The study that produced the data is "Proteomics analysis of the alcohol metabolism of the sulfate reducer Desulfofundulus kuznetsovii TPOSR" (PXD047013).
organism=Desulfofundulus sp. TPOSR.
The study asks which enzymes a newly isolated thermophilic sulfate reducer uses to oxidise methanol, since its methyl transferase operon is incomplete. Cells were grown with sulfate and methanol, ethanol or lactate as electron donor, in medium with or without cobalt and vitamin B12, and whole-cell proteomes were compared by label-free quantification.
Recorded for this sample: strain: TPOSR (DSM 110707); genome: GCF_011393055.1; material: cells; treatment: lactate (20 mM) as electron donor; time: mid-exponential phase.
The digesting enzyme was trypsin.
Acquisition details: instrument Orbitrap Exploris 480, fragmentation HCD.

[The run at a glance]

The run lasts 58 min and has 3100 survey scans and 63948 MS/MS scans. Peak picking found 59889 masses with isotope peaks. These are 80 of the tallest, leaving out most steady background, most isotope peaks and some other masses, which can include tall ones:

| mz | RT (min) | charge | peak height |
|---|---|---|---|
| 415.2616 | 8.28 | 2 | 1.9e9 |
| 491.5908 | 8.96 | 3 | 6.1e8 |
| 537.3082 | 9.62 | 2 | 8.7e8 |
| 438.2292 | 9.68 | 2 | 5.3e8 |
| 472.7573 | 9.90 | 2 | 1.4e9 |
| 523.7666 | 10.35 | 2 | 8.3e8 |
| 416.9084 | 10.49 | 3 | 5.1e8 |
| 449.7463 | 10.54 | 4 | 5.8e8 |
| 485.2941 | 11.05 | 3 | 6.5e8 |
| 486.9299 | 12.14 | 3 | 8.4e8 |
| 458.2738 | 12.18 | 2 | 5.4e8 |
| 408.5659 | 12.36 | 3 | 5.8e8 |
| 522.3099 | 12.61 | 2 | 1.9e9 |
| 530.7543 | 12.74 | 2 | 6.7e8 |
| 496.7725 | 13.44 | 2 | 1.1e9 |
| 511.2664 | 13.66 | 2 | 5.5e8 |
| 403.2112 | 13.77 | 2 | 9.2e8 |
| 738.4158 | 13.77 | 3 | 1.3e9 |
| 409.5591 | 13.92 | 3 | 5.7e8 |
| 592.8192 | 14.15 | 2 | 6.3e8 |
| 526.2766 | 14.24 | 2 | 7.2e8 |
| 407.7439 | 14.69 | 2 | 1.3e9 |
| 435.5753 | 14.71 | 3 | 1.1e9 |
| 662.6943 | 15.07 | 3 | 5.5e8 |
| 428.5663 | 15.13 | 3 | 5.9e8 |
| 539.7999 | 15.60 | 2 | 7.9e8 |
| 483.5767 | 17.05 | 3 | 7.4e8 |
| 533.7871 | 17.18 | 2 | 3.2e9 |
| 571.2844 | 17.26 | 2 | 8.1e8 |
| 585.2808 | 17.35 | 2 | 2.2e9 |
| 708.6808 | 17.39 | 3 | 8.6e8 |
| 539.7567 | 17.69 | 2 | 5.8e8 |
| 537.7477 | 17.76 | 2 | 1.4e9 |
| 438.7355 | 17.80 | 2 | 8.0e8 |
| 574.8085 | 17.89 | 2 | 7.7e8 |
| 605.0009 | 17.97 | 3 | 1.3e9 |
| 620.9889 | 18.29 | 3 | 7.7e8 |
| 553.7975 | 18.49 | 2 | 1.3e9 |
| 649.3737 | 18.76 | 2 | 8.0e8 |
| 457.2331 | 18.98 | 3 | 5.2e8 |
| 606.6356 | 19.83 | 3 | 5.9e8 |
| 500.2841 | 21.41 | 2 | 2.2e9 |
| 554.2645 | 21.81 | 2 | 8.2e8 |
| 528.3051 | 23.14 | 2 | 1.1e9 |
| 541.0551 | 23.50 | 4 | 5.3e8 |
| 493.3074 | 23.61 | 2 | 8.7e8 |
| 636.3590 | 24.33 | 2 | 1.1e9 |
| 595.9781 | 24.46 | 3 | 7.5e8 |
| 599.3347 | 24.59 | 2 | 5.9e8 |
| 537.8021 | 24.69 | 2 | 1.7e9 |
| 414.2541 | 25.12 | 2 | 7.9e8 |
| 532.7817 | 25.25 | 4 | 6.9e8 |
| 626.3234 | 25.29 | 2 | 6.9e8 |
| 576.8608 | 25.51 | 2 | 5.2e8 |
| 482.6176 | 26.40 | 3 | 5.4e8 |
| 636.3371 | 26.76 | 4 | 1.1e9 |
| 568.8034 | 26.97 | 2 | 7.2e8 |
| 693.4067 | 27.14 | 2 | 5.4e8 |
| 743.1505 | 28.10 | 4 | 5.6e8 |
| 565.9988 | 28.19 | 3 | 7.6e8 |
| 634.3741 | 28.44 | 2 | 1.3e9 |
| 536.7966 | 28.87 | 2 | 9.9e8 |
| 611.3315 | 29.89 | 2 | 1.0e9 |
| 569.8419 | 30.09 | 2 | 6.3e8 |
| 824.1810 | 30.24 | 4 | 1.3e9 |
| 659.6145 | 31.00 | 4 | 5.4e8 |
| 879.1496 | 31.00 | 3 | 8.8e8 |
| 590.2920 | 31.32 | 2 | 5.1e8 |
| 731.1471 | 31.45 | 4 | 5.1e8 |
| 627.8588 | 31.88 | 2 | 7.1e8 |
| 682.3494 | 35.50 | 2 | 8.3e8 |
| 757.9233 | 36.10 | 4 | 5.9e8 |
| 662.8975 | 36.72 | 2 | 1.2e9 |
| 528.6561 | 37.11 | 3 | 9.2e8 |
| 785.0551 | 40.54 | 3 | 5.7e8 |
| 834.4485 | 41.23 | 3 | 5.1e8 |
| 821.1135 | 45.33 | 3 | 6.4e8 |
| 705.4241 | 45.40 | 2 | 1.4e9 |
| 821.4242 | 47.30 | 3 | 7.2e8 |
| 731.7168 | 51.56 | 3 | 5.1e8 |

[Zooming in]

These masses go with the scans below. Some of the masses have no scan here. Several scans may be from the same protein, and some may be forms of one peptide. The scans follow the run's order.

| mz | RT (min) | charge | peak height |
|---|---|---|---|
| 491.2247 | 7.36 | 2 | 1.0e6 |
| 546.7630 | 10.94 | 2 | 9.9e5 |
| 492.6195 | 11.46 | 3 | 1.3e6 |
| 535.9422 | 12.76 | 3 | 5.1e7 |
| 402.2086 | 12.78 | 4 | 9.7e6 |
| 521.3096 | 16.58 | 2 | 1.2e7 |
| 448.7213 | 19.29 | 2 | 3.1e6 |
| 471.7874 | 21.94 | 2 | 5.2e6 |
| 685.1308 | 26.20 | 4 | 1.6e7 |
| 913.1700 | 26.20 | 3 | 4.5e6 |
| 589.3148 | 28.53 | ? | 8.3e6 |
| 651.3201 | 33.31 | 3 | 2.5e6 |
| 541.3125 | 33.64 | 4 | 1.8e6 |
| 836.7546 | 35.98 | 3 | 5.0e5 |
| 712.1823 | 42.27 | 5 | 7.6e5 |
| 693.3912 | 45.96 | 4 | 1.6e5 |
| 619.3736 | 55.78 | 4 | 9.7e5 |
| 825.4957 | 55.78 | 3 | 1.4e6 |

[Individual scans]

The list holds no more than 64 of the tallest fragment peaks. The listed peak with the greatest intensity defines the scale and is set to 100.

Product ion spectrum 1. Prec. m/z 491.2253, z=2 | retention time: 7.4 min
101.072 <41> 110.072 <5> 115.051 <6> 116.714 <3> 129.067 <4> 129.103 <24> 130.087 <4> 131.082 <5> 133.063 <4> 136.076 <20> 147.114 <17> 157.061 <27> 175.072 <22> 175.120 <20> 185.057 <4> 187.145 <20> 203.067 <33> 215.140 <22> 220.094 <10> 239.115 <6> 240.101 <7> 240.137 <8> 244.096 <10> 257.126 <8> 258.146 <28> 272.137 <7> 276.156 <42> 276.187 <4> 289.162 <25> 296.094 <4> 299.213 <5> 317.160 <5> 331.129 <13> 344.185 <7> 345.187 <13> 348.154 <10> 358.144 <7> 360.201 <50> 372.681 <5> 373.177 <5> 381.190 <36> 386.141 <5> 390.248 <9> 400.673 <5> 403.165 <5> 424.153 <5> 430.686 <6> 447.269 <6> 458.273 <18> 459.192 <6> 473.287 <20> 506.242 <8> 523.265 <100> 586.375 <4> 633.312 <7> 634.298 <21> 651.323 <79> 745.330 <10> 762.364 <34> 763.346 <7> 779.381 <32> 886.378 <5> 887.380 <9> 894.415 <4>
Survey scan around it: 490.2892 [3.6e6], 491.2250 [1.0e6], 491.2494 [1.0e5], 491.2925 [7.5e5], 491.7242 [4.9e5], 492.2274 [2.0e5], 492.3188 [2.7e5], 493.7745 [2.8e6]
Sequences that fit: {"SDQQYANR": 0.99}
From: Drug resistance transporter, EmrB/QacA subfamily (SAMN02745219_02262, A0A1M6IBV7, Desulfofundulus thermosubterraneus)
Marked peaks:
- Imm-Q, 101.072
- Imm-Y, 136.076
- a(2), 175.072
- y(1), 175.120
- b(2)-H2O, 185.057
- b(2), 203.067
- internal DQ, 244.096
- internal QQ, 257.126
- y(2)-NH3, 272.137
- y(2), 289.162
- b(3), 331.129
- y(3), 360.201
- b(4), 459.192
- y(4)-NH3, 506.242
- y(4), 523.265
- y(5)-NH3, 634.298
- y(5), 651.323
- y(6)-NH3, 762.364
- y(6), 779.381
- y(7), 894.415

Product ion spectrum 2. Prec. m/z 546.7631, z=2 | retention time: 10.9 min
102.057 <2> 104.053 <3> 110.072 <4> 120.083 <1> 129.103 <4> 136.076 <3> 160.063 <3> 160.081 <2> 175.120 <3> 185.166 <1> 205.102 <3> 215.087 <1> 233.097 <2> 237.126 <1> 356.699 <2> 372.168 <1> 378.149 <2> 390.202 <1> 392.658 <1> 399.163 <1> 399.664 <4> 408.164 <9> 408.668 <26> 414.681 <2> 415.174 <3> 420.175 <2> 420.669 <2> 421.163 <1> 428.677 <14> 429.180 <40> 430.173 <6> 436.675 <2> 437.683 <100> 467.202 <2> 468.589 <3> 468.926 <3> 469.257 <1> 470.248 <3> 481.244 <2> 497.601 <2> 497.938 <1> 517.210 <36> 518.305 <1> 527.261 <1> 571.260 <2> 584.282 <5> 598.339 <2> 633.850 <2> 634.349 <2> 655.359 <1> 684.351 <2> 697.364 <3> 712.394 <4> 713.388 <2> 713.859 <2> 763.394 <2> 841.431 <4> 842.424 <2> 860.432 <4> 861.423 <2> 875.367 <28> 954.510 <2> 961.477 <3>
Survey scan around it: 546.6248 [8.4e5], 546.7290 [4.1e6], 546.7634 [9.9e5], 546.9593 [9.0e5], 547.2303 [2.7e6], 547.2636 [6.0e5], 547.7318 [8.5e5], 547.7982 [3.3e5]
Sequences that fit: {"MTYIGHGGKE": 0.90}
From: sulfate adenylyltransferase (SAMN02745219_03055, A0A1M6L4S9, Desulfofundulus thermosubterraneus)
Marked peaks:
- Imm-E, 102.057
- Imm-M, 104.053
- Imm-H, 110.072
- Imm-Y, 136.076
- a(2), 205.102
- b(2)-H2O, 215.087
- b(2), 233.097
- b(3)-H2O, 378.149
- y(4), 390.202
- y(9)²⁺, 481.244
- y(5), 527.261
- y(6), 584.282
- y(7), 697.364
- y(8)-H2O, 842.424
- y(8), 860.432
- y(9), 961.477

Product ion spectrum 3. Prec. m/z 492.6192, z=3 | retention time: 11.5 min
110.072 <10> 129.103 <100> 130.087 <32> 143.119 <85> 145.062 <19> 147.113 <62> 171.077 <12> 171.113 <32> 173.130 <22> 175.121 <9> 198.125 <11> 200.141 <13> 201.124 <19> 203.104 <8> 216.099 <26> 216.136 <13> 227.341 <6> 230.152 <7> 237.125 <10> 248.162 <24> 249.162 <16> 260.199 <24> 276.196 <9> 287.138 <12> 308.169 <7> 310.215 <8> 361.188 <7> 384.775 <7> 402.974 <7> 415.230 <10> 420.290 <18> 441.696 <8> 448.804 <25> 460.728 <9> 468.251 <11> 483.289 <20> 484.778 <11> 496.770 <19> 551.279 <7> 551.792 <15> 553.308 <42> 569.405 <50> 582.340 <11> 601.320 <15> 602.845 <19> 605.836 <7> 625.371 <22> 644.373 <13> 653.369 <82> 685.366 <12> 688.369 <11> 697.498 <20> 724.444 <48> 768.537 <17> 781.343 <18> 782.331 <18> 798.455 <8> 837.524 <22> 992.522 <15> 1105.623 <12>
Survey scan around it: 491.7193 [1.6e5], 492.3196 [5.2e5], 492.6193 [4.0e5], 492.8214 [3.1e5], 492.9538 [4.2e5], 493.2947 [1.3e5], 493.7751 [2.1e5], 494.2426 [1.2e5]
Sequences that fit: {"AVTVIGHLKGHDTK": 0.99}
From: Acetyl-coenzyme A carboxylase carboxyl transferase subunit alpha (accA, A0A1M6K6R8, Desulfofundulus thermosubterraneus)
Marked peaks:
- Imm-H, 110.072
- y(1)-H2O, 129.103
- y(1)-NH3, 130.087
- a(2), 143.119
- y(1), 147.113
- b(2), 171.113
- y(2)-H2O, 230.152
- y(2), 248.162
- y(8)²⁺, 468.251
- y(9)²⁺, 496.770
- y(10)²⁺, 553.308
- y(11)²⁺, 602.845
- b(12)-H2O²⁺, 605.836
- y(12)-H2O²⁺, 644.373
- y(12)²⁺, 653.369
- y(6), 685.366
- y(7), 798.455
- y(9), 992.522
- y(10), 1105.623
Likely interfering peptide: SGAAKPIVLK/2 at m/z 492.32, with b(2) 145.062, b(3) 216.099, y(2) 260.199, b(4) 287.138, b(5) 415.230, y(5) 569.405, b(7) 625.371, y(6) 697.498, y(7) 768.537, b(9) 837.524

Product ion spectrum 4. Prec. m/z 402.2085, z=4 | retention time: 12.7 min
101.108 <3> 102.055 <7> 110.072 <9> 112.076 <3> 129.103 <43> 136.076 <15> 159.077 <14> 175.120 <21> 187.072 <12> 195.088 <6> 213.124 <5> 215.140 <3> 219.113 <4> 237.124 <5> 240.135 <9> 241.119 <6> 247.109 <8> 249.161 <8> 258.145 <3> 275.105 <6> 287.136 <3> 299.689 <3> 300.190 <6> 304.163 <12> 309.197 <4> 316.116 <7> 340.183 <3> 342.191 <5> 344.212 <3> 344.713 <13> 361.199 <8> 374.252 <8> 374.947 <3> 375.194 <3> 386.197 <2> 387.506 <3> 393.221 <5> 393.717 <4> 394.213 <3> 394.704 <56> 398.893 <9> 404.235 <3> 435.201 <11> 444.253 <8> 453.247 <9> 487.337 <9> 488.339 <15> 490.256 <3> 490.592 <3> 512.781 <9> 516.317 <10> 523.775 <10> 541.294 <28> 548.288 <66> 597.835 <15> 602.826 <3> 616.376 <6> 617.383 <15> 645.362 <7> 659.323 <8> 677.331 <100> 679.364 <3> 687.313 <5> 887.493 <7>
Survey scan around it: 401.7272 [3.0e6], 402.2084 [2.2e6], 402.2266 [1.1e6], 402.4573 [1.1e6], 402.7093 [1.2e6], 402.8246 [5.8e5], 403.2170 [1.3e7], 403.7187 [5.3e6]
Sequences that fit: {"M[Oxidation]TYIGHGGKEIVER": 0.99}
From: sulfate adenylyltransferase (SAMN02745219_03055, A0A1M6L4S9, Desulfofundulus thermosubterraneus)
Marked peaks:
- Imm-K, 101.108
- Imm-E, 102.055
- Imm-H, 110.072
- Imm-Y, 136.076
- y(1), 175.120
- y(2)-NH3, 287.136
- y(2), 304.163
- y(9)³⁺, 342.191
- y(10)³⁺, 361.199
- y(11)³⁺, 398.893
- y(8)²⁺, 444.253
- y(12)³⁺, 453.247
- y(9)²⁺, 512.781
- y(4), 516.317
- y(10)²⁺, 541.294
- y(11)²⁺, 597.835
- y(5), 645.362
- y(12)²⁺, 679.364
- y(8), 887.493

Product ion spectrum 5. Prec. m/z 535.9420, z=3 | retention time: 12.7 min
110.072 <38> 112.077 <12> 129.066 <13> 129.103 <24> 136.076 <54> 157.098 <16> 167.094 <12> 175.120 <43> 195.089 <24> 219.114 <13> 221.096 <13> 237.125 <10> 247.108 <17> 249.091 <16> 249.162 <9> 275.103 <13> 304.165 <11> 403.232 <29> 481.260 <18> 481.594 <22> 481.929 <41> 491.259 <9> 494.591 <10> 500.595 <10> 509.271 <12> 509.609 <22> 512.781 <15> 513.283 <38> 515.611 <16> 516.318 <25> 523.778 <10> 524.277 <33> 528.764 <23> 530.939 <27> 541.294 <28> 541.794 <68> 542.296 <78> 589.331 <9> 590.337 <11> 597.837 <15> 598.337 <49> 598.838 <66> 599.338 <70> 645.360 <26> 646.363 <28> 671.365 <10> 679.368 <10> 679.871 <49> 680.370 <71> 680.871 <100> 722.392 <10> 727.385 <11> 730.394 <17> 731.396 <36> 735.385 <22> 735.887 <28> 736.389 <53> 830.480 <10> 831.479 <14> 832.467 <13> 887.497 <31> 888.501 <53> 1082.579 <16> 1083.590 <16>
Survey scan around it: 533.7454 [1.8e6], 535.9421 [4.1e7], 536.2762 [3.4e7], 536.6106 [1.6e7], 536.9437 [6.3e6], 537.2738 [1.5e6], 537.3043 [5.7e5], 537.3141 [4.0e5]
The same neutral mass as scan 4, at another charge and at about the same time. Shared peaks include scan 4's y(2), y(4), y(5), y(8), y(9)²⁺, y(10)²⁺, y(11)²⁺ and y(12)²⁺.
Sequences that fit: {"M[Oxidation]TYIGHGGKEIVER": 0.99}
From: sulfate adenylyltransferase (SAMN02745219_03055, A0A1M6L4S9, Desulfofundulus thermosubterraneus)
Marked peaks:
- Imm-H, 110.072
- Imm-Y, 136.076
- y(1), 175.120
- a(2), 221.096
- b(2), 249.091
- y(2), 304.165
- y(3), 403.232
- y(9)²⁺, 512.781
- y(4), 516.318
- y(10)²⁺, 541.294
- y(11)²⁺, 597.837
- y(5), 645.360
- y(12)²⁺, 679.368
- y(7), 830.480
- y(8), 887.497

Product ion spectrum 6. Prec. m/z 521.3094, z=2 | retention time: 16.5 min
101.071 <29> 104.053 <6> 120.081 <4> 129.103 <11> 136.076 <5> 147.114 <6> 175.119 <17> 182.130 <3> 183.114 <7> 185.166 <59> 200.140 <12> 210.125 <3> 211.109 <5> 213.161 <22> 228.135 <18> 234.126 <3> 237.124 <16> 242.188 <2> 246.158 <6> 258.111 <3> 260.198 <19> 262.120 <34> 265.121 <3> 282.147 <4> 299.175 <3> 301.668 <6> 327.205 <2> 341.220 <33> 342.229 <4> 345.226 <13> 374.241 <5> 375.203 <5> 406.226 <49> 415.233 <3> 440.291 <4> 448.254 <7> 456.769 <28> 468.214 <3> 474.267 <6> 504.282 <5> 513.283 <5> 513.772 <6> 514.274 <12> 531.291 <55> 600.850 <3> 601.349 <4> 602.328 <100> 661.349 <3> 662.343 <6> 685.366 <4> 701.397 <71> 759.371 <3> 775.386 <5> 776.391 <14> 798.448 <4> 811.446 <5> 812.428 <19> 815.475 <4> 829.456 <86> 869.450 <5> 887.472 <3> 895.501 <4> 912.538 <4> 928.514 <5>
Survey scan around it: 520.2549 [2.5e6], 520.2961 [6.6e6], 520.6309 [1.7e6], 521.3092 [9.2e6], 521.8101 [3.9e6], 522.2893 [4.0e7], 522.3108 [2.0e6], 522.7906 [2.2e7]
Sequences that fit: {"LVQVAGEVAR": 0.99}
From: CoA-binding domain-containing protein (GFC01_09695, A0A6N7ISN8, Desulfofundulus thermobenzoicus)
Marked peaks:
- Imm-Q, 101.071
- y(1), 175.119
- a(2), 185.166
- internal VQ-CO, 200.140
- b(2), 213.161
- internal VQ, 228.135
- y(2), 246.158
- internal AGE, 258.111
- internal QVA, 299.175
- y(6)²⁺, 301.668
- internal VQV, 327.205
- b(3), 341.220
- y(3), 345.226
- y(8)-H2O²⁺, 406.226
- y(8)²⁺, 415.233
- b(4), 440.291
- y(4), 474.267
- y(5)-H2O, 513.283
- y(5), 531.291
- y(6), 602.328
- y(7), 701.397
- y(8)-H2O, 811.446
- y(8)-NH3, 812.428
- y(8), 829.456

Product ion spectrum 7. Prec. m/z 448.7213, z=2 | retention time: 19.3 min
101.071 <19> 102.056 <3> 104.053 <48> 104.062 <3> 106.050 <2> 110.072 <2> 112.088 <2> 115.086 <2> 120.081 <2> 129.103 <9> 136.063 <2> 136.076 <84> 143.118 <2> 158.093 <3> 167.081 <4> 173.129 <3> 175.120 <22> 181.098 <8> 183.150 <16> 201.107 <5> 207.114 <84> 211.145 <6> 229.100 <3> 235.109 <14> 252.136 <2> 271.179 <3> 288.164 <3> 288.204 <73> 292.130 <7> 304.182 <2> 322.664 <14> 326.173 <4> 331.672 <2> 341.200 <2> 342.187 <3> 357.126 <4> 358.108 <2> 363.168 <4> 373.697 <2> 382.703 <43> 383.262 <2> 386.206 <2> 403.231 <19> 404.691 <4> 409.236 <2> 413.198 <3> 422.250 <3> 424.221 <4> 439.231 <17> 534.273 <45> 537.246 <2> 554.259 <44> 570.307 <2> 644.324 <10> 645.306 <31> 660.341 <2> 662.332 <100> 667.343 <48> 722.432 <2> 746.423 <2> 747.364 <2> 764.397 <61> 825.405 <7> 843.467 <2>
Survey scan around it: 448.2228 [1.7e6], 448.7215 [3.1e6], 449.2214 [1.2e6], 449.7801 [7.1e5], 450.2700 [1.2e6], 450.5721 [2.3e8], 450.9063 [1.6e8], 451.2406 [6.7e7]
Sequences that fit: {"AYQMDLR": 0.99}
From: Flagellar basal-body rod protein FlgG (SAMN02745219_01563, A0A1M6FV96, Desulfofundulus thermosubterraneus)
Marked peaks:
- Imm-Q, 101.071
- Imm-M, 104.053
- Imm-R-NH3, 112.088
- Imm-Y, 136.076
- y(1)-NH3, 158.093
- y(1), 175.120
- a(2), 207.114
- b(2), 235.109
- y(2)-NH3, 271.179
- y(2), 288.204
- internal YQ, 292.130
- y(5)-H2O²⁺, 322.664
- y(5)²⁺, 331.672
- b(3), 363.168
- y(3)-NH3, 386.206
- y(3), 403.231
- y(6)-NH3²⁺, 404.691
- y(6)²⁺, 413.198
- y(4), 534.273
- y(5)-H2O, 644.324
- y(5)-NH3, 645.306
- y(5), 662.332
Likely interfering peptide: MPLDTYR/2 at m/z 448.22, with b(2) 229.100, b(3) 342.187, y(3) 439.231, y(4) 554.259, y(5) 667.343, y(6) 764.397

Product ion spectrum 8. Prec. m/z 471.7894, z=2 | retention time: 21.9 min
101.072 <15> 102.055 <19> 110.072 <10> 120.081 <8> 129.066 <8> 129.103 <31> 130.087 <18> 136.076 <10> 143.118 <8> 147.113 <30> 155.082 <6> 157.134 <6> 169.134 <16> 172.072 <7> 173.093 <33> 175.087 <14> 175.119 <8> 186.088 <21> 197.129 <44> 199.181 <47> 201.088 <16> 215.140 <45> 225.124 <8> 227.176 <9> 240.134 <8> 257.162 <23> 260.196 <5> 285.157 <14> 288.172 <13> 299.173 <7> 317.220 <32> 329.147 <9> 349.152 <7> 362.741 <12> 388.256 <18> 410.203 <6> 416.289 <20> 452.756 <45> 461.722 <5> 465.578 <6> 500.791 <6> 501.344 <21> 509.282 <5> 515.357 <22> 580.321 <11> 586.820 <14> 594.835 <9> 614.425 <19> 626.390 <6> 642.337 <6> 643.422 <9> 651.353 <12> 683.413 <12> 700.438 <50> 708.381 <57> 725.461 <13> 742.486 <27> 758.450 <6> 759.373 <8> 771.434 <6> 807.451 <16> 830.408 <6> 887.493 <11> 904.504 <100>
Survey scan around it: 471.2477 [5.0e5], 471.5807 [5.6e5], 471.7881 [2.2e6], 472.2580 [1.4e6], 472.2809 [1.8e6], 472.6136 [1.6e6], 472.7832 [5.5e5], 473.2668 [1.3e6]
Sequences that fit: {"AEQIIAGLK": 0.90}
From: uroporphyrinogen-III C-methyltransferase (SAMN02745219_03068, A0A1M6L736, Desulfofundulus thermosubterraneus)
Marked peaks:
- Imm-Q, 101.072
- Imm-E, 102.055
- y(1)-H2O, 129.103
- y(1)-NH3, 130.087
- y(1), 147.113
- a(2), 173.093
- b(2), 201.088
- y(2), 260.196
- y(3), 317.220
- b(3), 329.147
- y(4), 388.256
- y(5), 501.344
- y(6), 614.425
- y(7)-NH3, 725.461
- y(7), 742.486
Likely interfering peptide: IIGGGLPVGAYGGKR/3 at m/z 472.28, with y(1) 175.119, b(2) 227.176, y(5) 580.321, y(7) 708.381, y(8) 807.451, y(9) 904.504

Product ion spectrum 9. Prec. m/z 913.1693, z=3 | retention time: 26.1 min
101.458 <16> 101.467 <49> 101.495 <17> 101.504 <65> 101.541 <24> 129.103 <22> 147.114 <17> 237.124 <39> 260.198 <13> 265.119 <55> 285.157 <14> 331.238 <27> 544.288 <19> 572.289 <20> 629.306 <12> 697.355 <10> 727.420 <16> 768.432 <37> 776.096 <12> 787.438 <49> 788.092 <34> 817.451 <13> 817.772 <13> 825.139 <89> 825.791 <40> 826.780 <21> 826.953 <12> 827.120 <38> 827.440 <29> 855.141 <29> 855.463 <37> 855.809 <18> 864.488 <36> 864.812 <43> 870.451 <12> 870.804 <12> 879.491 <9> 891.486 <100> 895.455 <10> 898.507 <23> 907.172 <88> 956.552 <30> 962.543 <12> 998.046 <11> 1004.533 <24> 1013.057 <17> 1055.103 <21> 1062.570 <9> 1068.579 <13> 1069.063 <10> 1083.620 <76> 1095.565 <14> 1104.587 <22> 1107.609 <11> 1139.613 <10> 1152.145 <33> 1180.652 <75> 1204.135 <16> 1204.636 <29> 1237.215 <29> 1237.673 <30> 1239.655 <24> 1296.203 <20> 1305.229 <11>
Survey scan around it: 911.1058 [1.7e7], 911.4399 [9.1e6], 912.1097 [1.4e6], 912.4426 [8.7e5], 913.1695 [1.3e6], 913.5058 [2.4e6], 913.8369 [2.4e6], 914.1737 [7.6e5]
Sequences that fit: {"TYIGHGGKEIVERVLEPEKAAEAIK": 0.99}
From: sulfate adenylyltransferase (SAMN02745219_03055, A0A1M6L4S9, Desulfofundulus thermosubterraneus)
Marked peaks:
- y(1)-H2O, 129.103
- y(1), 147.114
- a(2), 237.124
- y(2), 260.198
- b(2), 265.119
- y(3), 331.238
- a(5), 544.288
- b(5), 572.289
- b(6), 629.306
- y(13)²⁺, 727.420
- y(22)³⁺, 787.438
- y(23)³⁺, 825.139
- b(15)²⁺, 826.953
- y(24)³⁺, 879.491
- b(16)²⁺, 891.486
- parent-H2O³⁺, 907.172
- y(9), 956.552
- y(17)²⁺, 962.543
- b(18)²⁺, 1004.533
- y(19)²⁺, 1055.103
- b(19)²⁺, 1068.579
- y(20)²⁺, 1083.620
- b(21)²⁺, 1139.613
- y(21)²⁺, 1152.145
- y(22)²⁺, 1180.652
- b(22)²⁺, 1204.135
- b(22)²⁺ M+1, 1204.636
- y(23)²⁺, 1237.215
- b(23)²⁺, 1239.655
- b(24)²⁺, 1296.203

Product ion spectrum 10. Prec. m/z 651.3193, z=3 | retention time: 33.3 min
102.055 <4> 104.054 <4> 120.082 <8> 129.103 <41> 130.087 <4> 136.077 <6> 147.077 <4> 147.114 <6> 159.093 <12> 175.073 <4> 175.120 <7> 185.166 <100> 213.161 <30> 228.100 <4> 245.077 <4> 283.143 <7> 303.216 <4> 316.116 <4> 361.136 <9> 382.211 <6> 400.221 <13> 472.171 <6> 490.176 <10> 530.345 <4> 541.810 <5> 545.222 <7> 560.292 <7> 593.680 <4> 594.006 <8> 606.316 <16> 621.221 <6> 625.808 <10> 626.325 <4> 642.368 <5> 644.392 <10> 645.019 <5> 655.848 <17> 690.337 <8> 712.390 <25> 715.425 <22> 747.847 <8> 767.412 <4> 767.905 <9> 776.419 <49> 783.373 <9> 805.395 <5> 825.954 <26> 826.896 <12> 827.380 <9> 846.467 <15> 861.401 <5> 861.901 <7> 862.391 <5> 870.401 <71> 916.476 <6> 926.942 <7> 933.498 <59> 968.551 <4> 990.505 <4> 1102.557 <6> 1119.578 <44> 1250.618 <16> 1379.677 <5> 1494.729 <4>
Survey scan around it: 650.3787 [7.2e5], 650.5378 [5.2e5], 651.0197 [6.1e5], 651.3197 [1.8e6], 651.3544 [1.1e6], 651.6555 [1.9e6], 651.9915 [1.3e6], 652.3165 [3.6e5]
Sequences that fit: {"VISSADEMWSMANNLRK": 0.99}
From: Flagellar basal-body rod protein FlgG (SAMN02745219_01563, A0A1M6FV96, Desulfofundulus thermosubterraneus)
Marked peaks:
- Imm-E, 102.055
- Imm-M, 104.054
- y(1)-H2O, 129.103
- y(1)-NH3, 130.087
- internal SS-CO, 147.077
- y(1), 147.114
- Imm-W, 159.093
- internal SS, 175.073
- a(2), 185.166
- b(2), 213.161
- internal DE, 245.077
- y(2), 303.216
- internal ADE, 316.116
- internal SSAD, 361.136
- y(4), 530.345
- y(9)²⁺, 560.292
- y(10)²⁺, 625.808
- y(5), 644.392
- y(11)²⁺, 690.337
- y(6), 715.425
- y(12)²⁺, 747.847
- y(13)²⁺, 783.373
- y(14)²⁺, 826.896
- y(7), 846.467
- y(15)-H2O²⁺, 861.401
- y(15)-H2O²⁺ M+1, 861.901
- y(15)²⁺, 870.401
- y(8)-NH3, 916.476
- y(16)²⁺, 926.942
- y(8), 933.498
- y(9)-NH3, 1102.557
- y(9), 1119.578
- y(10), 1250.618
- y(11), 1379.677

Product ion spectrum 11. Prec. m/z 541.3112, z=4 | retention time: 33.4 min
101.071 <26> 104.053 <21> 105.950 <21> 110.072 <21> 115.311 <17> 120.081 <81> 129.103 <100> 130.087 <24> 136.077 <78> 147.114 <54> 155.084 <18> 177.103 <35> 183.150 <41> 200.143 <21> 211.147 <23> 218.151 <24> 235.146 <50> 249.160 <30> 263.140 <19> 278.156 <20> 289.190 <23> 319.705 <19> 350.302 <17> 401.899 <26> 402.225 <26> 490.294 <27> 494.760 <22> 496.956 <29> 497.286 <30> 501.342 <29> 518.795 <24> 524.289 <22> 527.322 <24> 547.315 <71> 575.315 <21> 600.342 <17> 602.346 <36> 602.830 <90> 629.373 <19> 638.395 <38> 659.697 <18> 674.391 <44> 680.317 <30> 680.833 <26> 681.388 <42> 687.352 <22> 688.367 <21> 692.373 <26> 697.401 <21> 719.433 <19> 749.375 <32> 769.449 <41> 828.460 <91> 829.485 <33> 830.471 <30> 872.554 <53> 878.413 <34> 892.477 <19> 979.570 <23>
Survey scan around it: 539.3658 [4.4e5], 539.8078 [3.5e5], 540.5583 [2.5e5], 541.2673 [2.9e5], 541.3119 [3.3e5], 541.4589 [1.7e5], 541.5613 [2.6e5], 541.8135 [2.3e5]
Sequences that fit: no confident match

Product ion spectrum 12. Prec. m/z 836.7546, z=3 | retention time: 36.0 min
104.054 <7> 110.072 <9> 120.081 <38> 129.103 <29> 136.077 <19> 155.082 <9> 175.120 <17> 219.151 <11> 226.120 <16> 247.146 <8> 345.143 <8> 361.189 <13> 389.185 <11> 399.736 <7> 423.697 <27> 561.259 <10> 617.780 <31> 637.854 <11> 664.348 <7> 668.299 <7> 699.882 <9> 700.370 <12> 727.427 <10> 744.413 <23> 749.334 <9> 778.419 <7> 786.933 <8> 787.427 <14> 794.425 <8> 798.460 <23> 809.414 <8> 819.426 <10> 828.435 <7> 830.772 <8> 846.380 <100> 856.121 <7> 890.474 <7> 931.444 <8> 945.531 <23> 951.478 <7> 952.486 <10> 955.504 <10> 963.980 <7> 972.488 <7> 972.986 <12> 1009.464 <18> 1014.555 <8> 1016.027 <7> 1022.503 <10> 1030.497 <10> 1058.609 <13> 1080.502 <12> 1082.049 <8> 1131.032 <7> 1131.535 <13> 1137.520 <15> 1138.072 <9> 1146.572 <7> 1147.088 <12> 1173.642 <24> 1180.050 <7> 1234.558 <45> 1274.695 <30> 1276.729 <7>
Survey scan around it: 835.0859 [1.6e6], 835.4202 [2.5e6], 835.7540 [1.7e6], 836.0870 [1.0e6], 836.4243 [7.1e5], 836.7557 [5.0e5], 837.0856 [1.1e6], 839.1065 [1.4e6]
Sequences that fit: {"FNRPVLAFIDTPGAYPGMGAEER": 0.99}
From: Acetyl-coenzyme A carboxylase carboxyl transferase subunit alpha (accA, A0A1M6K6R8, Desulfofundulus thermosubterraneus)
Marked peaks:
- Imm-M, 104.054
- Imm-F, 120.081
- Imm-Y, 136.077
- internal PG, 155.082
- y(1), 175.120
- internal PGA, 226.120
- internal PGAY, 389.185
- b(7)²⁺, 399.736
- y(8)²⁺, 423.697
- y(5), 561.259
- y(12)²⁺, 617.780
- b(11)²⁺, 637.854
- y(13)²⁺, 668.299
- b(6), 727.427
- y(7), 749.334
- b(7), 798.460
- y(8), 846.380
- b(8), 945.531
- b(9), 1058.609
- y(11), 1137.520
- b(10), 1173.642
- y(12), 1234.558
- b(11), 1274.695

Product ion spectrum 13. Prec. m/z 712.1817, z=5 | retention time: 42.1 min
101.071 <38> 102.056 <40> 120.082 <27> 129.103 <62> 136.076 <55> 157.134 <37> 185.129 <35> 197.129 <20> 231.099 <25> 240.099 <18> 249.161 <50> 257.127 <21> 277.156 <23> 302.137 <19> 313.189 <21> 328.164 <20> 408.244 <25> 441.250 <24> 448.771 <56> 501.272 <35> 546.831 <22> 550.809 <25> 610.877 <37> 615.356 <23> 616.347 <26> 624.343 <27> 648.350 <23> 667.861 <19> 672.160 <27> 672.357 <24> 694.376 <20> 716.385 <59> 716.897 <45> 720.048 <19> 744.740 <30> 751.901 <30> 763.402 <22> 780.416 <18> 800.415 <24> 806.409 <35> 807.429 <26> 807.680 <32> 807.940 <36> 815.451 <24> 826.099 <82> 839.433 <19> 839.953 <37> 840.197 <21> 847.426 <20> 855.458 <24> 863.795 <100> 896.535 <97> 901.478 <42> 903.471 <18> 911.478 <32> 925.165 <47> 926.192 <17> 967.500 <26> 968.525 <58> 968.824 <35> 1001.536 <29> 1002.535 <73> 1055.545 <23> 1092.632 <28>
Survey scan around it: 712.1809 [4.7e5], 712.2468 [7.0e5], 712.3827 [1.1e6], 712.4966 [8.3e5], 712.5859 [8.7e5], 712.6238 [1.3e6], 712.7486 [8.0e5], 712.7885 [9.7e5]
Sequences that fit: {"IAQQITEAILDEYYDRWIDKPVPALGGKTPR": 0.90}
From: Uncharacterized protein (SAMN02745219_01418, A0A1M6FAE5, Desulfofundulus thermosubterraneus)
Marked peaks:
- Imm-Q, 101.071
- Imm-E, 102.056
- Imm-Y, 136.076
- a(2), 157.134
- b(2), 185.129
- internal TEA, 302.137
- b(3), 313.189
- internal AQQ, 328.164
- b(4), 441.250
- y(9)²⁺, 448.771
- y(11)²⁺, 546.831
- y(12)²⁺, 610.877
- y(6), 615.356
- y(19)³⁺, 744.740
- y(21)³⁺, 826.099
- b(8), 855.458
- y(22)³⁺, 863.795
- y(9), 896.535
- y(23)³⁺, 901.478
- y(24)³⁺, 925.165
- b(9), 968.525

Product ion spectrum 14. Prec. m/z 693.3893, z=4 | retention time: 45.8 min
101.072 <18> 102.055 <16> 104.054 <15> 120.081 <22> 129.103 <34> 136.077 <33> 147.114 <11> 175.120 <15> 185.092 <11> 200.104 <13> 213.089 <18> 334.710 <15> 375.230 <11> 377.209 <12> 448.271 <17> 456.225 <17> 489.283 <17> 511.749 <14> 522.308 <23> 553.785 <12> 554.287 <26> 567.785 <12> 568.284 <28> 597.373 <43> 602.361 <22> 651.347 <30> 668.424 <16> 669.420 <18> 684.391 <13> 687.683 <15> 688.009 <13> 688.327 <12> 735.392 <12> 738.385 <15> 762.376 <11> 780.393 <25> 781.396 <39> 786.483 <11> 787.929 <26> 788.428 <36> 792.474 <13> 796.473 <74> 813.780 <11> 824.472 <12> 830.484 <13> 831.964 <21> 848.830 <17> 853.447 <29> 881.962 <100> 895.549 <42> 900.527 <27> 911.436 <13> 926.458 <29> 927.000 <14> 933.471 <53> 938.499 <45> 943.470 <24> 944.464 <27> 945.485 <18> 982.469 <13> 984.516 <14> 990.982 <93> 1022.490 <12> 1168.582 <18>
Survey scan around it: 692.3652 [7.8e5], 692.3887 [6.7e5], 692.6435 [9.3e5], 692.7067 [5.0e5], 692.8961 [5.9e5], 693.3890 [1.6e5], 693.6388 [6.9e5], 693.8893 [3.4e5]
Sequences that fit: {"RLDVLAQVLGMSADELKTELQQGKK": 0.90}
From: Fis family transcriptional regulator (GFC01_08820, A0A6N7IQQ1, Desulfofundulus thermobenzoicus)
Marked peaks:
- Imm-Q, 101.072
- Imm-E, 102.055
- Imm-M, 104.054
- y(1)-H2O, 129.103
- y(1), 147.114
- b(6)²⁺, 334.710
- b(8)²⁺, 448.271
- b(5), 597.373
- b(6), 668.424
- b(14)²⁺, 735.392
- y(14)²⁺, 787.929
- y(14)²⁺ M+1, 788.428
- b(7), 796.473
- b(22)³⁺, 813.780
- y(7), 830.484
- y(15)²⁺, 853.447
- y(16)²⁺, 881.962
- b(8), 895.549
- y(17)²⁺, 938.499

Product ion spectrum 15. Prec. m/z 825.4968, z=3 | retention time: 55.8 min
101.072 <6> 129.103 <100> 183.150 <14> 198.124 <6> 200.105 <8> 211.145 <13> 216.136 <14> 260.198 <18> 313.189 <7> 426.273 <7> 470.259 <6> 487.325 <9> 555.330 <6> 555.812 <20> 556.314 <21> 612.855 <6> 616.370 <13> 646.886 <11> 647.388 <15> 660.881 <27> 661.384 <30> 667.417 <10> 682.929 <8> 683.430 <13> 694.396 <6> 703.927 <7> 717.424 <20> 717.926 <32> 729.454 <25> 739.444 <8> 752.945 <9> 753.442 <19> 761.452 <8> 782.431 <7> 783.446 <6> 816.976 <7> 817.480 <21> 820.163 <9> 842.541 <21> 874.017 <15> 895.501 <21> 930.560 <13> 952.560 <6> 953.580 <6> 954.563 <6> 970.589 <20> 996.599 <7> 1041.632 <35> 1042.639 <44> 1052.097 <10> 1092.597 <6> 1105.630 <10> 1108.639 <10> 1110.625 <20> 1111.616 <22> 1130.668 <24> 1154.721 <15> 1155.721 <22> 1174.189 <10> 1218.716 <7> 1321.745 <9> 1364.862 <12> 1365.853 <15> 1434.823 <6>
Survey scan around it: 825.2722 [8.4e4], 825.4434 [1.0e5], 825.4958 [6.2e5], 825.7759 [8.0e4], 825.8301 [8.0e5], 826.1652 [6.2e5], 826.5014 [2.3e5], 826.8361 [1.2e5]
Sequences that fit: {"KSPLAGLKEADPLLAQILENLKL": 0.99}
From: Uncharacterized protein (SAMN02745219_01418, A0A1M6FAE5, Desulfofundulus thermosubterraneus)
Marked peaks:
- Imm-Q, 101.072
- b(2)-H2O, 198.124
- b(2), 216.136
- y(2), 260.198
- b(3), 313.189
- b(4), 426.273
- y(4), 487.325
- b(11)²⁺, 555.812
- b(11)²⁺ M+1, 556.314
- y(5), 616.370
- b(13)²⁺, 660.881
- b(13)²⁺ M+1, 661.384
- b(7), 667.417
- y(12)²⁺, 682.929
- y(12)²⁺ M+1, 683.430
- b(14)²⁺, 717.424
- b(14)²⁺ M+1, 717.926
- y(6), 729.454
- b(15)²⁺, 752.945
- b(16)²⁺, 816.976
- y(7), 842.541
- y(17)-NH3²⁺, 952.560
- y(8)-NH3, 953.580
- y(8), 970.589
- y(9), 1041.632
- y(9) M+1, 1042.639
- b(11)-H2O, 1092.597
- b(11), 1110.625
- y(10), 1154.721
- y(10) M+1, 1155.721
- y(12), 1364.862
- y(12) M+1, 1365.853

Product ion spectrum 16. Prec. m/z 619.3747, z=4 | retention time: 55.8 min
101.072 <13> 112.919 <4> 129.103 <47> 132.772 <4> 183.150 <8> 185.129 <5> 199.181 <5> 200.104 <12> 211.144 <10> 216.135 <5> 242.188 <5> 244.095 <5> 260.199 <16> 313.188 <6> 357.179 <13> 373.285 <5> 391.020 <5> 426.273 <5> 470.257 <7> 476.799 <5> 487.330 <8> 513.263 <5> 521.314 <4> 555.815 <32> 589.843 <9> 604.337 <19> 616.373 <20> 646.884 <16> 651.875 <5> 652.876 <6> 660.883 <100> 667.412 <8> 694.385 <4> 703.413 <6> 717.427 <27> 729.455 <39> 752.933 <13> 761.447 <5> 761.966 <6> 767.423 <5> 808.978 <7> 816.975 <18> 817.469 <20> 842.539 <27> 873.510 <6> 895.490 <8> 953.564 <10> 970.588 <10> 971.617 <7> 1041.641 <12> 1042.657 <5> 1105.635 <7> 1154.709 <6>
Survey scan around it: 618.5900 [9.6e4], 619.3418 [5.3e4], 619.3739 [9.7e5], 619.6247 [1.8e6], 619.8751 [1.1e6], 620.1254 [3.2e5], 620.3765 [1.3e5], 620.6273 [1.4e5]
Same neutral mass as scan 15, in a different charge state and at about the same time. The peaks in common include that scan's y(2), y(4), y(5), y(6), y(7), y(8), y(9) and y(10).
Sequences that fit: {"KSPLAGLKEADPLLAQILENLKL": 0.99}
From: Uncharacterized protein (SAMN02745219_01418, A0A1M6FAE5, Desulfofundulus thermosubterraneus)
Marked peaks:
- Imm-Q, 101.072
- internal PL-CO, 183.150
- internal LA, 185.129
- internal AQ, 200.104
- internal PL, 211.144
- b(2), 216.135
- y(2)-H2O, 242.188
- internal EN, 244.095
- y(2), 260.199
- b(3), 313.188
- internal LEN, 357.179
- y(3), 373.285
- b(4), 426.273
- y(8)-H2O²⁺, 476.799
- y(4), 487.330
- y(9)²⁺, 521.314
- b(11)²⁺, 555.815
- b(12)²⁺, 604.337
- y(5), 616.373
- b(13)-H2O²⁺, 651.875
- b(13)²⁺, 660.883
- b(7), 667.412
- b(14)²⁺, 717.427
- y(6), 729.455
- b(15)²⁺, 752.933
- b(16)²⁺, 816.975
- b(16)²⁺ M+1, 817.469
- y(7), 842.539
- b(17)²⁺, 873.510
- y(8)-NH3, 953.564
- y(8), 970.588
- y(9), 1041.641
- y(10), 1154.709

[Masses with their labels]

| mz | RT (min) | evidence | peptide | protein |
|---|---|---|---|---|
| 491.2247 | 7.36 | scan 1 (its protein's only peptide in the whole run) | SDQQYANR | Drug resistance transporter, EmrB/QacA subfamily (A0A1M6IBV7) (rests on one peptide) |
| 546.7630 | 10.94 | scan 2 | MTYIGHGGKE | sulfate adenylyltransferase (A0A1M6L4S9) |
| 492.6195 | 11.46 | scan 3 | AVTVIGHLKGHDTK | accA |
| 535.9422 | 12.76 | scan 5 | M[Oxidation]TYIGHGGKEIVER | sulfate adenylyltransferase (A0A1M6L4S9) |
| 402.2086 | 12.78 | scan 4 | M[Oxidation]TYIGHGGKEIVER | sulfate adenylyltransferase (A0A1M6L4S9) |
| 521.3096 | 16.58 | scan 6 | LVQVAGEVAR | CoA-binding domain-containing protein (A0A6N7ISN8) |
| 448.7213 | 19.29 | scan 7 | AYQMDLR | Flagellar basal-body rod protein FlgG (A0A1M6FV96) |
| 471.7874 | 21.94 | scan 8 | AEQIIAGLK | uroporphyrinogen-III C-methyltransferase (A0A1M6L736) |
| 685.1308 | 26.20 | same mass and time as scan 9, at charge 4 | TYIGHGGKEIVERVLEPEKAAEAIK | sulfate adenylyltransferase (A0A1M6L4S9) |
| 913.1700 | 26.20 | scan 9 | TYIGHGGKEIVERVLEPEKAAEAIK | sulfate adenylyltransferase (A0A1M6L4S9) |
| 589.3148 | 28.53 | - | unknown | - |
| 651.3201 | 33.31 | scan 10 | VISSADEMWSMANNLRK | Flagellar basal-body rod protein FlgG (A0A1M6FV96) |
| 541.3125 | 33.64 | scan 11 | unknown | - |
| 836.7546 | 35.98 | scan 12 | FNRPVLAFIDTPGAYPGMGAEER | accA |
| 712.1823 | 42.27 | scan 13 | IAQQITEAILDEYYDRWIDKPVPALGGKTPR | Uncharacterized protein (A0A1M6FAE5) |
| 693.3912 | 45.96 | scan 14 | RLDVLAQVLGMSADELKTELQQGKK | Fis family transcriptional regulator (A0A6N7IQQ1) |
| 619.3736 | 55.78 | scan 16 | KSPLAGLKEADPLLAQILENLKL | Uncharacterized protein (A0A1M6FAE5) |
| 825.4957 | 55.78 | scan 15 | KSPLAGLKEADPLLAQILENLKL | Uncharacterized protein (A0A1M6FAE5) |

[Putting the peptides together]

- Scans 2, 4, 5 and 9: 3 peptides of sulfate adenylyltransferase (SAMN02745219_03055, A0A1M6L4S9, Desulfofundulus thermosubterraneus). These scans cover residues 1-26 of its 420 residues.
- Scans 3 and 12: 2 peptides of Acetyl-coenzyme A carboxylase carboxyl transferase subunit alpha (accA, A0A1M6K6R8, Desulfofundulus thermosubterraneus). These scans cover residues 106-119 and 147-169 of its 321 residues.
- Scans 7 and 10: 2 peptides of Flagellar basal-body rod protein FlgG (SAMN02745219_01563, A0A1M6FV96, Desulfofundulus thermosubterraneus). These scans cover residues 243-266 of its 266 residues.
- Scans 13, 15 and 16: 2 peptides of Uncharacterized protein (SAMN02745219_01418, A0A1M6FAE5, Desulfofundulus thermosubterraneus). These scans cover residues 270-300 and 477-499 of its 499 residues.